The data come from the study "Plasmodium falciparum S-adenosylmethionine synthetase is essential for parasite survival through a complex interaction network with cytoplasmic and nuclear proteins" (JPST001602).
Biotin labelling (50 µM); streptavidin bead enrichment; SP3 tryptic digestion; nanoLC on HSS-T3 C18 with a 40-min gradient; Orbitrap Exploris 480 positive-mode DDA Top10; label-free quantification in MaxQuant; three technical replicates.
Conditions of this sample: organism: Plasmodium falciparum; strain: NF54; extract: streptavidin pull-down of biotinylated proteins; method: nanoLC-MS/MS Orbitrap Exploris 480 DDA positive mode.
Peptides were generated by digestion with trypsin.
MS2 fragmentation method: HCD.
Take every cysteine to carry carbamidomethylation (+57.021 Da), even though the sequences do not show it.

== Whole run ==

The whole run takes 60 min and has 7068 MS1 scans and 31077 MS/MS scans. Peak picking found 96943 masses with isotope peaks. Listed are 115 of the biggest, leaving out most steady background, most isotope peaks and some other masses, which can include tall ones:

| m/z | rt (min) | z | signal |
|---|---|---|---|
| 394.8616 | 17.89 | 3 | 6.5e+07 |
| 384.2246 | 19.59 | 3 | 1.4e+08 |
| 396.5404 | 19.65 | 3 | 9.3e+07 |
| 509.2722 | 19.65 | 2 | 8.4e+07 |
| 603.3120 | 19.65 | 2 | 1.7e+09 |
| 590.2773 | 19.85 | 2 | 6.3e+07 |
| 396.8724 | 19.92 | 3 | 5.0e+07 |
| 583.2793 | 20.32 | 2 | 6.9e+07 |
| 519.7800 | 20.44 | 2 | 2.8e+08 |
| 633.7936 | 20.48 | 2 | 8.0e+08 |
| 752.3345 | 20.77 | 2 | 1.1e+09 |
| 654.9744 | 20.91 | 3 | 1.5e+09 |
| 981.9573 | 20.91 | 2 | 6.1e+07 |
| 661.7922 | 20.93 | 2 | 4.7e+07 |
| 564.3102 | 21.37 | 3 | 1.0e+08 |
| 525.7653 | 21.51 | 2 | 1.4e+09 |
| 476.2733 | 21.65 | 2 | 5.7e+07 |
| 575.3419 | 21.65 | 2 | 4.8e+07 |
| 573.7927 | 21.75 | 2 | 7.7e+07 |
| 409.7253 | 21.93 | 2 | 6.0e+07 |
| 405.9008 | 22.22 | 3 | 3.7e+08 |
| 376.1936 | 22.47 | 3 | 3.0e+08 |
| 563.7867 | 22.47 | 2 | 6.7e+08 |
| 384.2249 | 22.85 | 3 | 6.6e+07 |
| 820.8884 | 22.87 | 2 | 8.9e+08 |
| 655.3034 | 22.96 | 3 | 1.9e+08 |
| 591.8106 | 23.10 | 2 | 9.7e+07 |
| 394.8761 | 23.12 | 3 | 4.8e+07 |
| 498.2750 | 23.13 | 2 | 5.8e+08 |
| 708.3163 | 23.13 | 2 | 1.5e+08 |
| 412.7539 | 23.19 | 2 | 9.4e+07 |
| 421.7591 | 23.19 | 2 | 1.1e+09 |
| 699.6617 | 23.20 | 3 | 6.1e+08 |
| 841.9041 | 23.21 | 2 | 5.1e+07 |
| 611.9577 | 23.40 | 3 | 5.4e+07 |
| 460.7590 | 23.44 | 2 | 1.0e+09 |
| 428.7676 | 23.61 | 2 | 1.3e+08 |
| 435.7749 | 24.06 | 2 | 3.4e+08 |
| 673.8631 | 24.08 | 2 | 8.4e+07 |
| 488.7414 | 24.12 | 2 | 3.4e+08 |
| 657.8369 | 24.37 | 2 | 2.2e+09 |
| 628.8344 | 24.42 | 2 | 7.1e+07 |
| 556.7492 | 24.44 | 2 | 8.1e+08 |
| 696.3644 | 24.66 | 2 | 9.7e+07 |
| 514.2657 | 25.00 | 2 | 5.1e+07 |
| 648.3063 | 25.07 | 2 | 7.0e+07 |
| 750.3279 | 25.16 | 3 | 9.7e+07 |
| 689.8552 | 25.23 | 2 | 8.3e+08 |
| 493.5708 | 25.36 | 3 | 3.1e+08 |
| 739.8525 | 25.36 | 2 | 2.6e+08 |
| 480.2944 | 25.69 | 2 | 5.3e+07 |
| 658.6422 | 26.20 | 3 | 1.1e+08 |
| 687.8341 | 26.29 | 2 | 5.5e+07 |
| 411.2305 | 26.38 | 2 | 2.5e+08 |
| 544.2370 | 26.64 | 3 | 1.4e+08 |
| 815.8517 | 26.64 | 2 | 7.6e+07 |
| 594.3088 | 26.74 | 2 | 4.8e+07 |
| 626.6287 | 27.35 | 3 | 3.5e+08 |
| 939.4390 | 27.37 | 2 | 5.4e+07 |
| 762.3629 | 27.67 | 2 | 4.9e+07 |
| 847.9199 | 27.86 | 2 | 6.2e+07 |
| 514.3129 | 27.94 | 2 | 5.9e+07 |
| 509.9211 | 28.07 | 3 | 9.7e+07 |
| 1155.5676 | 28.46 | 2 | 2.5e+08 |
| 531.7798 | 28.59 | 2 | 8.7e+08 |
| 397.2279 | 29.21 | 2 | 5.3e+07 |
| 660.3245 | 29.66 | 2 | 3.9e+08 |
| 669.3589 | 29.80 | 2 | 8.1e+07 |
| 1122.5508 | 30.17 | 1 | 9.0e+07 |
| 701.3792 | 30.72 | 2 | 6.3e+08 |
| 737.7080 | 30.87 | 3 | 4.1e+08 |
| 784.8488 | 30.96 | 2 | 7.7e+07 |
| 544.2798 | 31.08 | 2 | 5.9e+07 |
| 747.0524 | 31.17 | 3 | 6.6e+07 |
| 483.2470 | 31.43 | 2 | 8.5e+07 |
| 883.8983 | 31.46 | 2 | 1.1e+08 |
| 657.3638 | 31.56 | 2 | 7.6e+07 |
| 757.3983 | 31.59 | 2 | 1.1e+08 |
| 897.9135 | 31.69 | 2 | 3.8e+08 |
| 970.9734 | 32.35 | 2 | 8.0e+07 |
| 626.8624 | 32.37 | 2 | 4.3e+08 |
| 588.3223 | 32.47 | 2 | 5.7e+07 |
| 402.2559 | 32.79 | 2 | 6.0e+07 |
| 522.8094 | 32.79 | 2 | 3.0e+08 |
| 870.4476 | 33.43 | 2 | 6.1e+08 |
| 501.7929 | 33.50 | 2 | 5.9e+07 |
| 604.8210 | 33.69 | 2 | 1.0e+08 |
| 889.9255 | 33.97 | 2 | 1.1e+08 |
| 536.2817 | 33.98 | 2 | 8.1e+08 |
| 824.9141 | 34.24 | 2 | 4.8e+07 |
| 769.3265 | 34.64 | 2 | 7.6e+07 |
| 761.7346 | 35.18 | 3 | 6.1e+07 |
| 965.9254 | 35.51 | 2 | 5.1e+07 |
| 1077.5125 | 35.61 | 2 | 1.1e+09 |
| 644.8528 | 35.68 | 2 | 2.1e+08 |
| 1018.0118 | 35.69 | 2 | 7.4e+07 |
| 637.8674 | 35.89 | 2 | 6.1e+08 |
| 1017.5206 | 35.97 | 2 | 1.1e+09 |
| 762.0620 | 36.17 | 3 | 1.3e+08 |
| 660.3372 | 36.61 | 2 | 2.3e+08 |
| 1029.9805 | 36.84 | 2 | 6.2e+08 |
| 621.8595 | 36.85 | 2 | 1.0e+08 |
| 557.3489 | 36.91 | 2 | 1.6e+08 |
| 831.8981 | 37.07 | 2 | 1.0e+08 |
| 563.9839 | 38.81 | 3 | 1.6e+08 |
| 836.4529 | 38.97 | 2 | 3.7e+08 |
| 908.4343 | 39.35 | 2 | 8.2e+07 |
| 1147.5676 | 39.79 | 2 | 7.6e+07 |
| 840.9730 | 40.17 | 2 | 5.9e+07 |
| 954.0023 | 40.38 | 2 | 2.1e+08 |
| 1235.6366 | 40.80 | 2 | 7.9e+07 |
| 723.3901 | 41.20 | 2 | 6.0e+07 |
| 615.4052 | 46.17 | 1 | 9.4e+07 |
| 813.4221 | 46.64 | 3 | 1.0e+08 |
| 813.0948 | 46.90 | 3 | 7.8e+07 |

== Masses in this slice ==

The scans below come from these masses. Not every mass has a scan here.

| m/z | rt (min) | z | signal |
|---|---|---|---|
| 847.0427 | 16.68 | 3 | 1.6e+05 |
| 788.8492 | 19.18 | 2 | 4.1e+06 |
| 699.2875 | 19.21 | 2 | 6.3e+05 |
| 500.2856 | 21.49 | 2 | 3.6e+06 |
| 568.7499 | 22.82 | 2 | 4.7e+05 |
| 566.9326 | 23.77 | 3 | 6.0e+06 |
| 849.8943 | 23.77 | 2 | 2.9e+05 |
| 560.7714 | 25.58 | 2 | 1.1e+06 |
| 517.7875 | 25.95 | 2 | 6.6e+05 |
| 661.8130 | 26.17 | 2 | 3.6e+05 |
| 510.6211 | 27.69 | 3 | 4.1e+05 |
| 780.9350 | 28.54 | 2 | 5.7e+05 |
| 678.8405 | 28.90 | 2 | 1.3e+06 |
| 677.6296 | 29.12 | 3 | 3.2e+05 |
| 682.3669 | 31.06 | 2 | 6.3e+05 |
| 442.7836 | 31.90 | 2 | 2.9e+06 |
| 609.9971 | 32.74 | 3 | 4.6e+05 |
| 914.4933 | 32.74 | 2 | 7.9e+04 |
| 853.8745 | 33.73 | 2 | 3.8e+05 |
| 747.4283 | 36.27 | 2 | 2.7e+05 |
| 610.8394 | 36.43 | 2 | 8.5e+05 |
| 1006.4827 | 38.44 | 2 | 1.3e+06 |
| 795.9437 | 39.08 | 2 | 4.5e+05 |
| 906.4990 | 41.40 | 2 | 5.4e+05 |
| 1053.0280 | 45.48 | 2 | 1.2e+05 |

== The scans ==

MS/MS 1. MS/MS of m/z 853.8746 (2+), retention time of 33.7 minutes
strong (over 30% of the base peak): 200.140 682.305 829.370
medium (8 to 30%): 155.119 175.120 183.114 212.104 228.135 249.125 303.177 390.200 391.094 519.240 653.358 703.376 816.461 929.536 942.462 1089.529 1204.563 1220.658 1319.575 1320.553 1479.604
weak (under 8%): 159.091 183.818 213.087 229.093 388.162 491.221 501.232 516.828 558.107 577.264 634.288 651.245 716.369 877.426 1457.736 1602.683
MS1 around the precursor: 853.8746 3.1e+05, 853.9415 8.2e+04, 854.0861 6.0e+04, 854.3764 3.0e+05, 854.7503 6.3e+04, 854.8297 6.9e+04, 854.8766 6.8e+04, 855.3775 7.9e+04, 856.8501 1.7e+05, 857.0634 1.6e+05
Plausible peptides:
1) NICDDFIFYENEK 0.99
Annotation: 200.14: a(2), 228.14: b(2), 388.16: b(3), 390.20: y(3), 391.09: int CDD, 501.23: y(4)-H2O, 519.24: y(4), 682.31: y(5), 829.37: y(6), 942.46: y(7), 1089.53: y(8), 1204.56: y(9), 1319.58: y(10), 1479.60: y(11)

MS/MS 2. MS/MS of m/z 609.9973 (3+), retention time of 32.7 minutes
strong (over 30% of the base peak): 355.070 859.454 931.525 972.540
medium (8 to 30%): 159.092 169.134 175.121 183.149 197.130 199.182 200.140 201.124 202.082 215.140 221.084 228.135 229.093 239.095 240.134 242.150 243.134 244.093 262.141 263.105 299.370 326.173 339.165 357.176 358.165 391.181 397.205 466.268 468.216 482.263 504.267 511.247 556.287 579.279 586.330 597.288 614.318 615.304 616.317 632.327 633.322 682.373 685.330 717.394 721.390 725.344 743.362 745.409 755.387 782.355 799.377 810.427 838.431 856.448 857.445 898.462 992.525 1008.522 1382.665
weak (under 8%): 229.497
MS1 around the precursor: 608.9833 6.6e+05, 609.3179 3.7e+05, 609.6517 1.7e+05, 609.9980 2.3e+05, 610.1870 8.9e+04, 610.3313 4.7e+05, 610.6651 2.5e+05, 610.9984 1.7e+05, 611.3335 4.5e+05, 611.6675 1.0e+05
Plausible peptides:
1) EKEINELLNIQLEDK 0.99
Annotation: 240.13: b(2)-H2O, 262.14: y(2), 339.17: int EIN-H2O, 357.18: int EIN, 391.18: y(3), 482.26: b(4)-H2O, 504.27: y(4), 597.29: b(5)-NH3, 614.32: b(5), 615.30: y(5)-NH3, 632.33: y(5), 721.39: y(12)²⁺, 725.34: b(6)-H2O, 743.36: b(6), 745.41: y(6), 838.43: b(7)-H2O, 856.45: b(7), 859.45: y(7), 972.54: y(8)

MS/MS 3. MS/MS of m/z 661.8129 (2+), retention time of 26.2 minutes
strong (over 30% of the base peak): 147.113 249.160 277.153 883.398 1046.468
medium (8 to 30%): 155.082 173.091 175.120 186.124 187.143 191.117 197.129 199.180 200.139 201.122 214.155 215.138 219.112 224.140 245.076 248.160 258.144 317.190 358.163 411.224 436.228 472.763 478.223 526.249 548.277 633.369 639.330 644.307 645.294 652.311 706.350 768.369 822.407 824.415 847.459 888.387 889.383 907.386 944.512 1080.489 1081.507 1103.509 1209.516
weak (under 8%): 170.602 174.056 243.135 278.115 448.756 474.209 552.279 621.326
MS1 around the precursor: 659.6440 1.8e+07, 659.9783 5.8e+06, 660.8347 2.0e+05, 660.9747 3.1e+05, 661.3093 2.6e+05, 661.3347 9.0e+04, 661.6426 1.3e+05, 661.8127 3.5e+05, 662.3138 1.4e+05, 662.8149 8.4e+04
Plausible peptides:
1) LYYDEIDYTK 0.99
Annotation: 147.11: y(1), 215.14: int EI-CO, 243.14: int EI, 245.08: int DE, 248.16: y(2), 249.16: a(2), 277.15: b(2), 411.22: y(3), 526.25: y(4), 621.33: y(5)-H2O, 639.33: y(5), 768.37: y(6), 883.40: y(7), 1046.47: y(8), 1209.52: y(9)

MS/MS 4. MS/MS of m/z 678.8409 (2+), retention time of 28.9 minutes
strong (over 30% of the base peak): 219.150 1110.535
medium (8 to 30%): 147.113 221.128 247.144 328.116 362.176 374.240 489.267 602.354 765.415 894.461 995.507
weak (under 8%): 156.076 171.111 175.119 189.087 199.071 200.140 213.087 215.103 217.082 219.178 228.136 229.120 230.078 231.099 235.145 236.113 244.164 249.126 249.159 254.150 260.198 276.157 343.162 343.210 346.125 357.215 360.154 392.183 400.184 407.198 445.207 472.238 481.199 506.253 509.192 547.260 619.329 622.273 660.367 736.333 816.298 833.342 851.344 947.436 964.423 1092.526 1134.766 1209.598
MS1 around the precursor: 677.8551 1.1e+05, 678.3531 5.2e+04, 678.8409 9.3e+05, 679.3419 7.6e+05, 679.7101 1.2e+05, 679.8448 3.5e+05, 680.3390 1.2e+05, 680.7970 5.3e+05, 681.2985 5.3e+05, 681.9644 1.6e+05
Plausible peptides:
1) FVDTEYIDNIK 0.99
Annotation: 147.11: y(1), 189.09: int DT-CO, 199.07: int DT-H2O, 200.14: int NI-CO, 213.09: int TE-H2O, 215.10: int VD, 217.08: int DT, 219.15: a(2), 228.14: int NI, 229.12: int ID, 230.08: int DN, 231.10: int TE, 247.14: b(2), 260.20: y(2), 328.12: int DTE-H2O, 343.16: int IDN, 346.13: int DTE, 357.22: y(3)-NH3, 362.18: b(3), 374.24: y(3), 392.18: int YID, 445.21: b(4)-H2O, 472.24: y(4)-NH3, 489.27: y(4), 509.19: int DTEY, 547.26: y(9)-NH3²⁺, 602.35: y(5), 765.42: y(6), 894.46: y(7), 995.51: y(8), 1092.53: y(9)-H2O, 1110.54: y(9), 1209.60: y(10)

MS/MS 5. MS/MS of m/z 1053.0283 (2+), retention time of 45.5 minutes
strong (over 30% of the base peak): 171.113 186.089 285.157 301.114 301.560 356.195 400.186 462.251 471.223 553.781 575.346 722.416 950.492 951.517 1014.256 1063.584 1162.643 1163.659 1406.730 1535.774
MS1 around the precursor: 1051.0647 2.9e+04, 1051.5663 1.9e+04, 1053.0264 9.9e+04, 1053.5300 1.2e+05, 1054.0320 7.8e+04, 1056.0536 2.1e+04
Plausible peptides:
1) AVNADVEDEVLNNFIDSLK 0.99
Annotation: 171.11: b(2), 186.09: int NA, 285.16: b(3), 301.11: int NAD, 356.20: b(4), 400.19: int VNAD, 462.25: y(4), 471.22: b(5), 575.35: y(5), 722.42: y(6), 950.49: y(8), 1063.58: y(9), 1162.64: y(10), 1406.73: y(12), 1535.77: y(13)

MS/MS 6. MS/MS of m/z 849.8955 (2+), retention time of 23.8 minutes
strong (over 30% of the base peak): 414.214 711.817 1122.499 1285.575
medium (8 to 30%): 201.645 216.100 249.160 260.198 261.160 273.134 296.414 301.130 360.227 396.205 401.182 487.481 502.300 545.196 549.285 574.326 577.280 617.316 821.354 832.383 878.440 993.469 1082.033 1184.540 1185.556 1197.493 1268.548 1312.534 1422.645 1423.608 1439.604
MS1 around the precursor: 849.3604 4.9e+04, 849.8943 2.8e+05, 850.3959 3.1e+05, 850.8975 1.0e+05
Plausible peptides:
1) YIHYEDFNDNQIK 0.99
Annotation: 249.16: a(2), 260.20: y(2), 273.13: int HY-CO, 301.13: int HY, 396.21: b(3)-H2O, 414.21: b(3), 502.30: y(4), 549.29: a(4), 577.28: b(4), 711.82: y(11)²⁺, 821.35: b(6), 878.44: y(7), 993.47: y(8), 1122.50: y(9), 1197.49: b(9), 1268.55: y(10)-NH3, 1285.58: y(10), 1422.65: y(11), 1439.60: b(11)

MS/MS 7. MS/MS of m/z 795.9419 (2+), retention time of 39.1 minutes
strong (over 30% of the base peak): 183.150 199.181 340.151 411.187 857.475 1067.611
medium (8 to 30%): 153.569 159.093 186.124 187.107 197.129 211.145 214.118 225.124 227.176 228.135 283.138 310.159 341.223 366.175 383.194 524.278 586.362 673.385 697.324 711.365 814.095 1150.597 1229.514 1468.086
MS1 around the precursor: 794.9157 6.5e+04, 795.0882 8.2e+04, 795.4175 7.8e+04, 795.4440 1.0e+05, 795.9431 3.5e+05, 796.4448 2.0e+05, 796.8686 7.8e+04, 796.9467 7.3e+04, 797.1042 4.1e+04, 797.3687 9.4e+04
Plausible peptides:
1) [Gln->pyro-Glu]-QLDALPIPSSPTLQK 0.99
Annotation: 183.15: int LP-CO, 197.13: a(2), 211.15: int LP, 225.12: b(2), 340.15: b(3), 383.19: a(4), 411.19: b(4), 524.28: b(5), 586.36: y(5), 673.39: y(6), 857.48: y(8), 1067.61: y(10)

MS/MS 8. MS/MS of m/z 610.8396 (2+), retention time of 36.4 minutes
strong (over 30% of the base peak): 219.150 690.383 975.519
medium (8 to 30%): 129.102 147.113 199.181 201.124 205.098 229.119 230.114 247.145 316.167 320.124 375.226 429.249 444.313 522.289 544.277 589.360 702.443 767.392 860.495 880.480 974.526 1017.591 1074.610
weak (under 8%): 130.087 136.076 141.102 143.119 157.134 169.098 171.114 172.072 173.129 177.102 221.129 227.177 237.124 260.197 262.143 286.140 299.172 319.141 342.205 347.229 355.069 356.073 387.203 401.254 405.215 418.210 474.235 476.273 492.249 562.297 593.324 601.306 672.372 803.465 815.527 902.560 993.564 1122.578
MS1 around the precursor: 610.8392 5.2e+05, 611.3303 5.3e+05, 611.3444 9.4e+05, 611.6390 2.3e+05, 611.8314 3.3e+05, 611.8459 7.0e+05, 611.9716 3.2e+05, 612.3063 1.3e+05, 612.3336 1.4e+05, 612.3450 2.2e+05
Plausible peptides:
1) VFNGIPAFLDK 0.99
Annotation: 129.10: y(1)-H2O, 130.09: y(1)-NH3, 147.11: y(1), 219.15: a(2), 247.15: b(2), 262.14: y(2), 316.17: int PAF, 319.14: int FNG, 375.23: y(3), 418.21: b(4), 429.25: int IPAF, 522.29: y(4), 544.28: int PAFLD, 593.32: y(5), 672.37: y(6)-H2O, 690.38: y(6), 803.47: y(7), 860.50: y(8), 974.53: y(9)

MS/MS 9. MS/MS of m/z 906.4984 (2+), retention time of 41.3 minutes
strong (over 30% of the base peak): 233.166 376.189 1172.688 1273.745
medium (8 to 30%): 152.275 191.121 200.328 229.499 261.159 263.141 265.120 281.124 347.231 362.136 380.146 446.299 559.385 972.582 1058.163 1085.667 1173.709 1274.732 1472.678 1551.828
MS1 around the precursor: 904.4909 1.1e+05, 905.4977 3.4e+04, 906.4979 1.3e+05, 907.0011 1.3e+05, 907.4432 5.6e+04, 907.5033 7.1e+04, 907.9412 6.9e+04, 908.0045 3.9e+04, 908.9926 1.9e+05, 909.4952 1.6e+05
Plausible peptides:
1) FIDYTSLNDALIVSIK 0.99
Annotation: 233.17: a(2), 261.16: b(2), 265.12: int YT, 347.23: y(3), 362.14: int DYT-H2O, 376.19: b(3), 380.15: int DYT, 446.30: y(4), 559.39: y(5), 972.58: y(9), 1085.67: y(10), 1172.69: y(11), 1273.75: y(12), 1551.83: y(14)

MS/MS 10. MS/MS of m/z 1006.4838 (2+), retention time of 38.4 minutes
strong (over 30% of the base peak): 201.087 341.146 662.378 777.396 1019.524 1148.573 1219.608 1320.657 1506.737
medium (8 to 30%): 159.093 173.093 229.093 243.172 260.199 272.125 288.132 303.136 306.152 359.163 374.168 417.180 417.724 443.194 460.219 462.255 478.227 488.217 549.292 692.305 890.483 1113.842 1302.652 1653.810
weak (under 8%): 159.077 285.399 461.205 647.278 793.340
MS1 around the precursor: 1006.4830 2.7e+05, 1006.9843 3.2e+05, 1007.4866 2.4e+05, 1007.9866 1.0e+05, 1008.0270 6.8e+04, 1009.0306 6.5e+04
Plausible peptides:
1) AEASFWTAEEIDLSSDLK 0.99
Annotation: 159.08: int AS, 159.09: immonium W, 173.09: a(2), 201.09: b(2), 243.17: y(2)-NH3, 260.20: y(2), 272.13: b(3), 341.15: b(4)-H2O, 359.16: b(4), 462.26: y(4), 488.22: b(5)-H2O, 549.29: y(5), 662.38: y(6), 692.31: b(6), 777.40: y(7), 890.48: y(8), 1019.52: y(9), 1148.57: y(10), 1219.61: y(11), 1302.65: y(12)-H2O, 1320.66: y(12), 1506.74: y(13), 1653.81: y(14)

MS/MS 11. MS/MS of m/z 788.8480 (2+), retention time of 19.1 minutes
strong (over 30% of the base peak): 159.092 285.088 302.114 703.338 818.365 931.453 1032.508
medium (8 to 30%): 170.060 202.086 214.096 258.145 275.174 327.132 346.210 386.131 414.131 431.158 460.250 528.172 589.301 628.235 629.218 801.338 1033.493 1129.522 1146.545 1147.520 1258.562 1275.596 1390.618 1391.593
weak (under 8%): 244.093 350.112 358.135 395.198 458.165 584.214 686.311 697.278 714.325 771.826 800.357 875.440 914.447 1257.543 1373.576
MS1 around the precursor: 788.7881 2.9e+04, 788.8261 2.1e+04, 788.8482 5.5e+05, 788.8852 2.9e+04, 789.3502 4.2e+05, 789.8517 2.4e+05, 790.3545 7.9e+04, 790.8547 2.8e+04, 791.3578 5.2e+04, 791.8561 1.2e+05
Plausible peptides:
1) WDENTIDNENAQK 0.99
Annotation: 159.09: immonium W, 244.09: int EN, 258.15: y(2)-NH3, 275.17: y(2), 302.11: b(2), 346.21: y(3), 358.14: int NEN, 431.16: b(3), 460.25: y(4), 528.17: b(4)-NH3, 589.30: y(5), 628.24: b(5)-H2O, 629.22: b(5)-NH3, 686.31: y(6)-NH3, 703.34: y(6), 800.36: y(7)-H2O, 801.34: y(7)-NH3, 818.37: y(7), 931.45: y(8), 1032.51: y(9), 1129.52: y(10)-NH3, 1146.55: y(10), 1258.56: y(11)-NH3, 1275.60: y(11), 1373.58: y(12)-NH3, 1390.62: y(12)

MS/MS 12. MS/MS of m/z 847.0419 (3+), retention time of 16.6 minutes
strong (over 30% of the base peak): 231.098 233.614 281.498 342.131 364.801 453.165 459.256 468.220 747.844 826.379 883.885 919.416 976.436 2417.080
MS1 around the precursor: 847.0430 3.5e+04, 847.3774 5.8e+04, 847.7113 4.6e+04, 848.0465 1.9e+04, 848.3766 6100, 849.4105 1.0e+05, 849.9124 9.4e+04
Plausible peptides:
1) EETEVNADSAEQQNYDKEPSQK 0.60
Annotation: 231.10: a(2), 342.13: b(3)-H2O, 459.26: y(4), 826.38: y(14)²⁺, 883.89: y(15)²⁺, 919.42: y(16)²⁺, 976.44: y(17)²⁺

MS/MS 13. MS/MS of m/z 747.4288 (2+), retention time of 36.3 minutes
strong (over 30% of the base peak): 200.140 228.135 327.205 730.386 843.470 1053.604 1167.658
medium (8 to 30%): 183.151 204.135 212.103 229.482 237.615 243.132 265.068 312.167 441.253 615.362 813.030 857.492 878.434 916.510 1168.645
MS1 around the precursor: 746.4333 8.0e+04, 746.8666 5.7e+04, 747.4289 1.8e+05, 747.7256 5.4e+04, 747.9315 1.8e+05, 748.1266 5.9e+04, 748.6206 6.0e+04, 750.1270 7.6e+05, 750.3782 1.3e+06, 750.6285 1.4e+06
Plausible peptides:
1) NLVNPIIDVVNQR 0.99
Annotation: 200.14: a(2), 212.10: int NP, 228.14: b(2), 327.21: b(3), 441.25: b(4), 615.36: y(5), 730.39: y(6), 843.47: y(7), 1053.60: y(9), 1167.66: y(10)

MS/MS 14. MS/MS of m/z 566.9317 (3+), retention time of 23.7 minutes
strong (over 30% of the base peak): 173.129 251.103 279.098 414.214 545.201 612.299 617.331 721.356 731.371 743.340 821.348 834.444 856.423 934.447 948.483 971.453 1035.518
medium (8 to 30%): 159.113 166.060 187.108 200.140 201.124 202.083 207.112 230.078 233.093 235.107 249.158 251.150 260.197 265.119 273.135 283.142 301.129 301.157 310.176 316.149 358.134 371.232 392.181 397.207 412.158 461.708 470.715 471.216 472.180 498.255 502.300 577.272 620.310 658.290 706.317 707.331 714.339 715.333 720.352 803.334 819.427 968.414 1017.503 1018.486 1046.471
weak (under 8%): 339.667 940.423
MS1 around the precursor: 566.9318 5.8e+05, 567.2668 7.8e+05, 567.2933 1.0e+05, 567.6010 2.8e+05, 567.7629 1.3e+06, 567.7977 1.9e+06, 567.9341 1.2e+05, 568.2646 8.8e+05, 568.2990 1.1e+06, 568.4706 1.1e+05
The same neutral mass as scan 6, at another charge and at about the same time. The peaks in common include that scan's b(3), b(4), b(6), y(2) and y(4).
Plausible peptides:
1) YIHYEDFNDNQIK 0.99
Annotation: 249.16: a(2), 260.20: y(2), 358.13: int DNQ, 371.23: y(3)-NH3, 414.21: b(3), 472.18: int NDNQ, 502.30: y(4), 545.20: int HYED, 577.27: b(4), 617.33: y(5), 706.32: b(5), 714.34: y(6)-NH3, 731.37: y(6), 803.33: b(6)-H2O, 821.35: b(6), 940.42: a(7), 968.41: b(7)
Looks chimeric with: YDIMNTSYK (2+), giving 279.10: b(2), 310.18: y(2), 392.18: b(3), 397.21: y(3), 498.26: y(4), 612.30: y(5), 743.34: y(6), 856.42: y(7), 971.45: y(8)

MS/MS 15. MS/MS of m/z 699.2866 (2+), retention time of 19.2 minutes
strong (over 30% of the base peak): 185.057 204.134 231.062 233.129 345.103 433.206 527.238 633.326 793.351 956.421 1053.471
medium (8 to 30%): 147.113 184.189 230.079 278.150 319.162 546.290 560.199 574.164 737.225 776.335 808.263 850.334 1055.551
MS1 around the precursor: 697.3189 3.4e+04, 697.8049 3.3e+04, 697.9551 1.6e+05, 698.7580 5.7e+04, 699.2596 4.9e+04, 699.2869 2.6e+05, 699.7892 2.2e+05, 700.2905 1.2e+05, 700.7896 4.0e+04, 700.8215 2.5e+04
Plausible peptides:
1) DDNPYCSINDGK 0.99
Annotation: 147.11: y(1), 204.13: y(2), 230.08: int DN, 231.06: b(2), 319.16: y(3), 345.10: b(3), 433.21: y(4), 527.24: y(9)²⁺, 546.29: y(5), 633.33: y(6), 776.34: y(7)-NH3, 793.35: y(7), 956.42: y(8), 1053.47: y(9)

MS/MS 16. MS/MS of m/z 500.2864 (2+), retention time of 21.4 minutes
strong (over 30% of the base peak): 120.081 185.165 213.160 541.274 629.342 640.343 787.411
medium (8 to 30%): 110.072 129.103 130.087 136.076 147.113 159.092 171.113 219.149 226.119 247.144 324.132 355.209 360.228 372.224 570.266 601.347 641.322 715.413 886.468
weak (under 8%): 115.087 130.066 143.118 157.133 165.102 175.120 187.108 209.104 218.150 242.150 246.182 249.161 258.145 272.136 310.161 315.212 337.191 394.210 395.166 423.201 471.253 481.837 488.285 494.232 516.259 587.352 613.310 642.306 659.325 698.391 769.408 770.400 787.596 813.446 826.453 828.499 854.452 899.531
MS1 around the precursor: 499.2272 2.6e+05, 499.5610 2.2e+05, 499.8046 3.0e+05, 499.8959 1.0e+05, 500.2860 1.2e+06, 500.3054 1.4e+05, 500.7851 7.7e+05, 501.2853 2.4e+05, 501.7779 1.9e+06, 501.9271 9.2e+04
Plausible peptides:
1) LVFVGEHAK 0.99
Annotation: 110.07: immonium H, 120.08: immonium F, 129.10: y(1)-H2O, 130.09: y(1)-NH3, 147.11: y(1), 185.17: a(2), 209.10: int HA, 213.16: b(2), 218.15: y(2), 219.15: int VF-CO, 247.14: int VF, 324.13: int GEH, 355.21: y(3), 360.23: b(3), 394.21: y(7)²⁺, 395.17: int GEHA, 423.20: int VGEH, 541.27: y(5), 640.34: y(6), 769.41: y(7)-H2O, 787.41: y(7)

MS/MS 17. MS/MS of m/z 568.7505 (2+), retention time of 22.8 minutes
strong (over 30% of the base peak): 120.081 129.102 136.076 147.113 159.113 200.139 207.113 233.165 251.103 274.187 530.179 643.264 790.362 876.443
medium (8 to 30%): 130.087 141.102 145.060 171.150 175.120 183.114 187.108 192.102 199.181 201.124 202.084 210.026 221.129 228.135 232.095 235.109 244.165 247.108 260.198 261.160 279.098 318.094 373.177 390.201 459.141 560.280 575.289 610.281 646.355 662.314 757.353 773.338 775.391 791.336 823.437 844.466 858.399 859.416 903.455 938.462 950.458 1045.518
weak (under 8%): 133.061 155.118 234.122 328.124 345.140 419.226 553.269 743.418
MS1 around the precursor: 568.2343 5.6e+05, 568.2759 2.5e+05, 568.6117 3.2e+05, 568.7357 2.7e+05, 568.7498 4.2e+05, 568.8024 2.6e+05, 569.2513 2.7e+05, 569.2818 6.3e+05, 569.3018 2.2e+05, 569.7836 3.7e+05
Plausible peptides:
1) DYTFGYNEK 0.99
Annotation: 120.08: immonium F, 129.10: y(1)-H2O, 130.09: y(1)-NH3, 136.08: immonium Y, 147.11: y(1), 251.10: a(2), 279.10: b(2), 373.18: y(3)-NH3, 390.20: y(3), 553.27: y(4), 610.28: y(5), 757.35: y(6), 858.40: y(7)
Looks chimeric with: FITENLNASK (2+), giving 261.16: b(2), 419.23: y(4), 646.36: y(6), 775.39: y(7), 876.44: y(8), 903.46: b(8)

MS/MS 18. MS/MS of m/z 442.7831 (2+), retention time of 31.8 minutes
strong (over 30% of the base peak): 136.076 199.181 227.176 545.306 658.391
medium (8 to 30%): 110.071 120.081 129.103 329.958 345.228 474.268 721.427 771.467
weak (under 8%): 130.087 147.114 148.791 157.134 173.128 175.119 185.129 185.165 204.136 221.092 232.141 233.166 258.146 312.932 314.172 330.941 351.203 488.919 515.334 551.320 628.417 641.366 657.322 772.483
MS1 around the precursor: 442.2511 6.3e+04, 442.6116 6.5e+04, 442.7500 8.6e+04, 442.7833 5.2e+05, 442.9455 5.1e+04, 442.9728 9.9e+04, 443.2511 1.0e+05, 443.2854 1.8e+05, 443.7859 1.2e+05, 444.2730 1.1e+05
Plausible peptides:
1) LLLAELGR 0.99
Annotation: 157.13: int LA-CO, 175.12: y(1), 185.13: int LA, 199.18: a(2), 227.18: b(2), 232.14: y(2), 314.17: int LAE, 345.23: y(3), 474.27: y(4), 545.31: y(5), 641.37: y(6)-NH3, 658.39: y(6), 771.47: y(7)

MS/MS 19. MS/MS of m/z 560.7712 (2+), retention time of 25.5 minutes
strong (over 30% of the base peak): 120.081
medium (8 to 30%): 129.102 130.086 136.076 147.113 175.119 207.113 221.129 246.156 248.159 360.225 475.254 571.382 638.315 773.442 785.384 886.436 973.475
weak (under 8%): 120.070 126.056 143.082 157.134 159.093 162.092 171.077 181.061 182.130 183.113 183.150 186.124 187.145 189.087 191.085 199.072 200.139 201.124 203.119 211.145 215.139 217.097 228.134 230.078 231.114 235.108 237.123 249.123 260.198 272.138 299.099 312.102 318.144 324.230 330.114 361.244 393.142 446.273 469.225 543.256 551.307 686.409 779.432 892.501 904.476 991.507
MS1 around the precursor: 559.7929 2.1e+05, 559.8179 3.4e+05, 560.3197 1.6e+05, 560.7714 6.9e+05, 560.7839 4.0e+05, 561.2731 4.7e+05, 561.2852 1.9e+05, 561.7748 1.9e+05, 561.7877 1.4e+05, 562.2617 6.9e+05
Plausible peptides:
1) FSTFYDNVK 0.99
Annotation: 120.08: immonium F, 129.10: y(1)-H2O, 130.09: y(1)-NH3, 136.08: immonium Y, 147.11: y(1), 171.08: int ST-H2O, 189.09: int ST, 207.11: a(2), 217.10: b(2)-H2O, 221.13: int TF-CO, 230.08: int DN, 231.11: int TF-H2O, 235.11: b(2), 249.12: int TF, 318.14: b(3)-H2O, 360.23: y(3), 393.14: int YDN, 475.25: y(4), 638.32: y(5), 785.38: y(6), 886.44: y(7), 973.48: y(8)
Looks chimeric with: ESMSDPLLTK (2+), giving 248.16: y(2), 361.24: y(3), 571.38: y(5), 686.41: y(6), 773.44: y(7)

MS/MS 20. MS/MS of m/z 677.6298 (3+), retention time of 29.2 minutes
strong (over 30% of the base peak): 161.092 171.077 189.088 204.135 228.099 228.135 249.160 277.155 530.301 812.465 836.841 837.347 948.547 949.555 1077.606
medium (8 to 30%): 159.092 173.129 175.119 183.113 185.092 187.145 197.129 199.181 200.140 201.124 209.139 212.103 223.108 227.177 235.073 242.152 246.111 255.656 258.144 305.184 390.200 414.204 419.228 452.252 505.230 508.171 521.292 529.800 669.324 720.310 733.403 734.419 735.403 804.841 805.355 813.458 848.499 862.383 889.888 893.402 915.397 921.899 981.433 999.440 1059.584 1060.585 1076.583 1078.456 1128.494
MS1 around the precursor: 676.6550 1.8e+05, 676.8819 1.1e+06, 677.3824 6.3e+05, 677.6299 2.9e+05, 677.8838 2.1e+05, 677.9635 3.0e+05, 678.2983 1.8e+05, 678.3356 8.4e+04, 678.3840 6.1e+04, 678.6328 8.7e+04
Plausible peptides:
1) STGISM[Oxidation]YFEHDLEDGEGK 0.99
Annotation: 161.09: a(2), 171.08: b(2)-H2O, 189.09: b(2), 204.14: y(2), 228.10: b(3)-H2O, 246.11: b(3), 258.14: int GIS, 390.20: y(4), 505.23: y(5), 836.84: y(14)²⁺, 837.35: y(14)²⁺+i, 862.38: y(8), 921.90: y(16)²⁺, 981.43: y(9)-H2O, 999.44: y(9), 1128.49: y(10)

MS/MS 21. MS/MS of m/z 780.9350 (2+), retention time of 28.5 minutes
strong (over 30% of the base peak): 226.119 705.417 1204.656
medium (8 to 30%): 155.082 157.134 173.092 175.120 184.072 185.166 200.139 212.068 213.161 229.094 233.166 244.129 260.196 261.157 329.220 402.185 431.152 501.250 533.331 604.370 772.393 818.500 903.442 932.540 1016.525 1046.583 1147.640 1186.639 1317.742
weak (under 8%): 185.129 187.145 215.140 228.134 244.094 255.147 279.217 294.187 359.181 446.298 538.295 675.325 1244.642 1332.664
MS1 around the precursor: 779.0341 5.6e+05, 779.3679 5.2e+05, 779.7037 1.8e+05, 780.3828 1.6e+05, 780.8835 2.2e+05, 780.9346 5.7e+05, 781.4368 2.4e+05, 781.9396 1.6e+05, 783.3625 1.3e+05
Plausible peptides:
1) ATAIGTNNLTASSVLK 0.99
Annotation: 155.08: b(2)-H2O, 157.13: int AI-CO, 173.09: b(2), 185.13: int AI, 185.17: int VL-CO, 187.15: int LT-CO, 200.14: int NL-CO, 213.16: int VL, 215.14: int LT, 226.12: b(3)-H2O, 228.13: int NL, 229.09: int NN, 244.13: b(3), 260.20: y(2), 446.30: y(4), 533.33: y(5), 604.37: y(6), 705.42: y(7), 818.50: y(8), 932.54: y(9), 1046.58: y(10), 1147.64: y(11), 1186.64: y(12)-H2O, 1204.66: y(12), 1317.74: y(13)

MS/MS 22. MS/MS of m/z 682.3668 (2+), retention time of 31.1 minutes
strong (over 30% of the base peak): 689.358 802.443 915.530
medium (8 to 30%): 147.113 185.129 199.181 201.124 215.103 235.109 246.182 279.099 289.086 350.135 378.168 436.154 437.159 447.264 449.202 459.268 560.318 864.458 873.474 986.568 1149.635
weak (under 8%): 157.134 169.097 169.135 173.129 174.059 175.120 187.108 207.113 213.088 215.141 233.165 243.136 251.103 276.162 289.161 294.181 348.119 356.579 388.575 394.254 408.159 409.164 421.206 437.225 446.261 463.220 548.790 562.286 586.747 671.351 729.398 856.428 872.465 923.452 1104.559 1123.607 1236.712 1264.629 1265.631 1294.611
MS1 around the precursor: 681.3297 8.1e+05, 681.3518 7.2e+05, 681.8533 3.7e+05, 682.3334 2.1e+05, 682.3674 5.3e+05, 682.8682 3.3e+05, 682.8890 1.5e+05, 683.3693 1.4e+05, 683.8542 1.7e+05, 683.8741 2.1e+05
Plausible peptides:
1) VDYAIIETGIGGR 0.99
Annotation: 157.13: int AI-CO, 175.12: y(1), 185.13: int AI, 187.11: a(2), 207.11: int YA-CO, 215.10: b(2), 215.14: int IE-CO, 235.11: int YA, 243.14: int IE, 251.10: int DY-CO, 279.10: int DY, 289.16: y(3), 350.14: int DYA, 378.17: b(3), 421.21: a(4), 449.20: b(4), 459.27: y(5), 463.22: int DYAI, 560.32: y(6), 562.29: b(5), 671.35: y(7)-H2O, 689.36: y(7), 802.44: y(8), 915.53: y(9), 986.57: y(10), 1149.64: y(11), 1264.63: y(12), 1265.63: y(12)+i

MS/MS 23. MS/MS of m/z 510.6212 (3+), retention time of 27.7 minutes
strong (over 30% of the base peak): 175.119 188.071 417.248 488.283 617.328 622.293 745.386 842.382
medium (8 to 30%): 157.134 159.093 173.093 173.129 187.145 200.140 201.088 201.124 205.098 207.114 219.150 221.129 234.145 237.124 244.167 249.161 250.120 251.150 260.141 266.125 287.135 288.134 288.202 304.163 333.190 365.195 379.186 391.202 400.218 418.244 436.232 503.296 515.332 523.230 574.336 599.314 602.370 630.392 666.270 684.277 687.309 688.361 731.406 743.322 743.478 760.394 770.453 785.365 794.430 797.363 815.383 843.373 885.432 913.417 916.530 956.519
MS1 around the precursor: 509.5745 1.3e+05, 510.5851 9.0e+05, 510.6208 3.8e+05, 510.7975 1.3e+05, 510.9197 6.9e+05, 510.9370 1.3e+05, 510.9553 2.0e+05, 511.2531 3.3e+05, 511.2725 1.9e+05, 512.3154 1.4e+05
Plausible peptides:
1) KFVLGGPAADAGLTGR 0.60
Annotation: 175.12: y(1), 333.19: y(3), 503.30: y(5), 574.34: y(6), 602.37: b(6), 760.39: y(8), 770.45: b(8), 956.52: b(10)

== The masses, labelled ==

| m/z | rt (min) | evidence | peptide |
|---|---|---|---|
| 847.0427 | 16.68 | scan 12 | EETEVNADSAEQQNYDKEPSQK (uncertain) |
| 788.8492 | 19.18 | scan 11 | WDENTIDNENAQK |
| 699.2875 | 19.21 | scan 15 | DDNPYCSINDGK |
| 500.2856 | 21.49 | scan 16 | LVFVGEHAK |
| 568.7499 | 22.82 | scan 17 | DYTFGYNEK |
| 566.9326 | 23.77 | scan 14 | YIHYEDFNDNQIK |
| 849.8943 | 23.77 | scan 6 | YIHYEDFNDNQIK |
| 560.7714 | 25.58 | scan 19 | FSTFYDNVK |
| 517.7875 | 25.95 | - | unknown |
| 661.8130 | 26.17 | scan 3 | LYYDEIDYTK |
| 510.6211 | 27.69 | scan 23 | KFVLGGPAADAGLTGR (uncertain) |
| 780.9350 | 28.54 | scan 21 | ATAIGTNNLTASSVLK |
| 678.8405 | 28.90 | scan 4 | FVDTEYIDNIK |
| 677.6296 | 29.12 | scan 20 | STGISM[Oxidation]YFEHDLEDGEGK |
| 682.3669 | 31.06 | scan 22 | VDYAIIETGIGGR |
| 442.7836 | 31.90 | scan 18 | LLLAELGR |
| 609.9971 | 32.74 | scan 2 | EKEINELLNIQLEDK |
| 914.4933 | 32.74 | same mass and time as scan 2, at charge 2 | EKEINELLNIQLEDK |
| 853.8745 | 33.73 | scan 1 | NICDDFIFYENEK |
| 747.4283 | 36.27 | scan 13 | NLVNPIIDVVNQR |
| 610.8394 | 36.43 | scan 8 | VFNGIPAFLDK |
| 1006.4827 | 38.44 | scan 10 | AEASFWTAEEIDLSSDLK |
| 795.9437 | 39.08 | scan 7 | [Gln->pyro-Glu]-QLDALPIPSSPTLQK |
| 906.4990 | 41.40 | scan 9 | FIDYTSLNDALIVSIK |
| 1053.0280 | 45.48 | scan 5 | AVNADVEDEVLNNFIDSLK |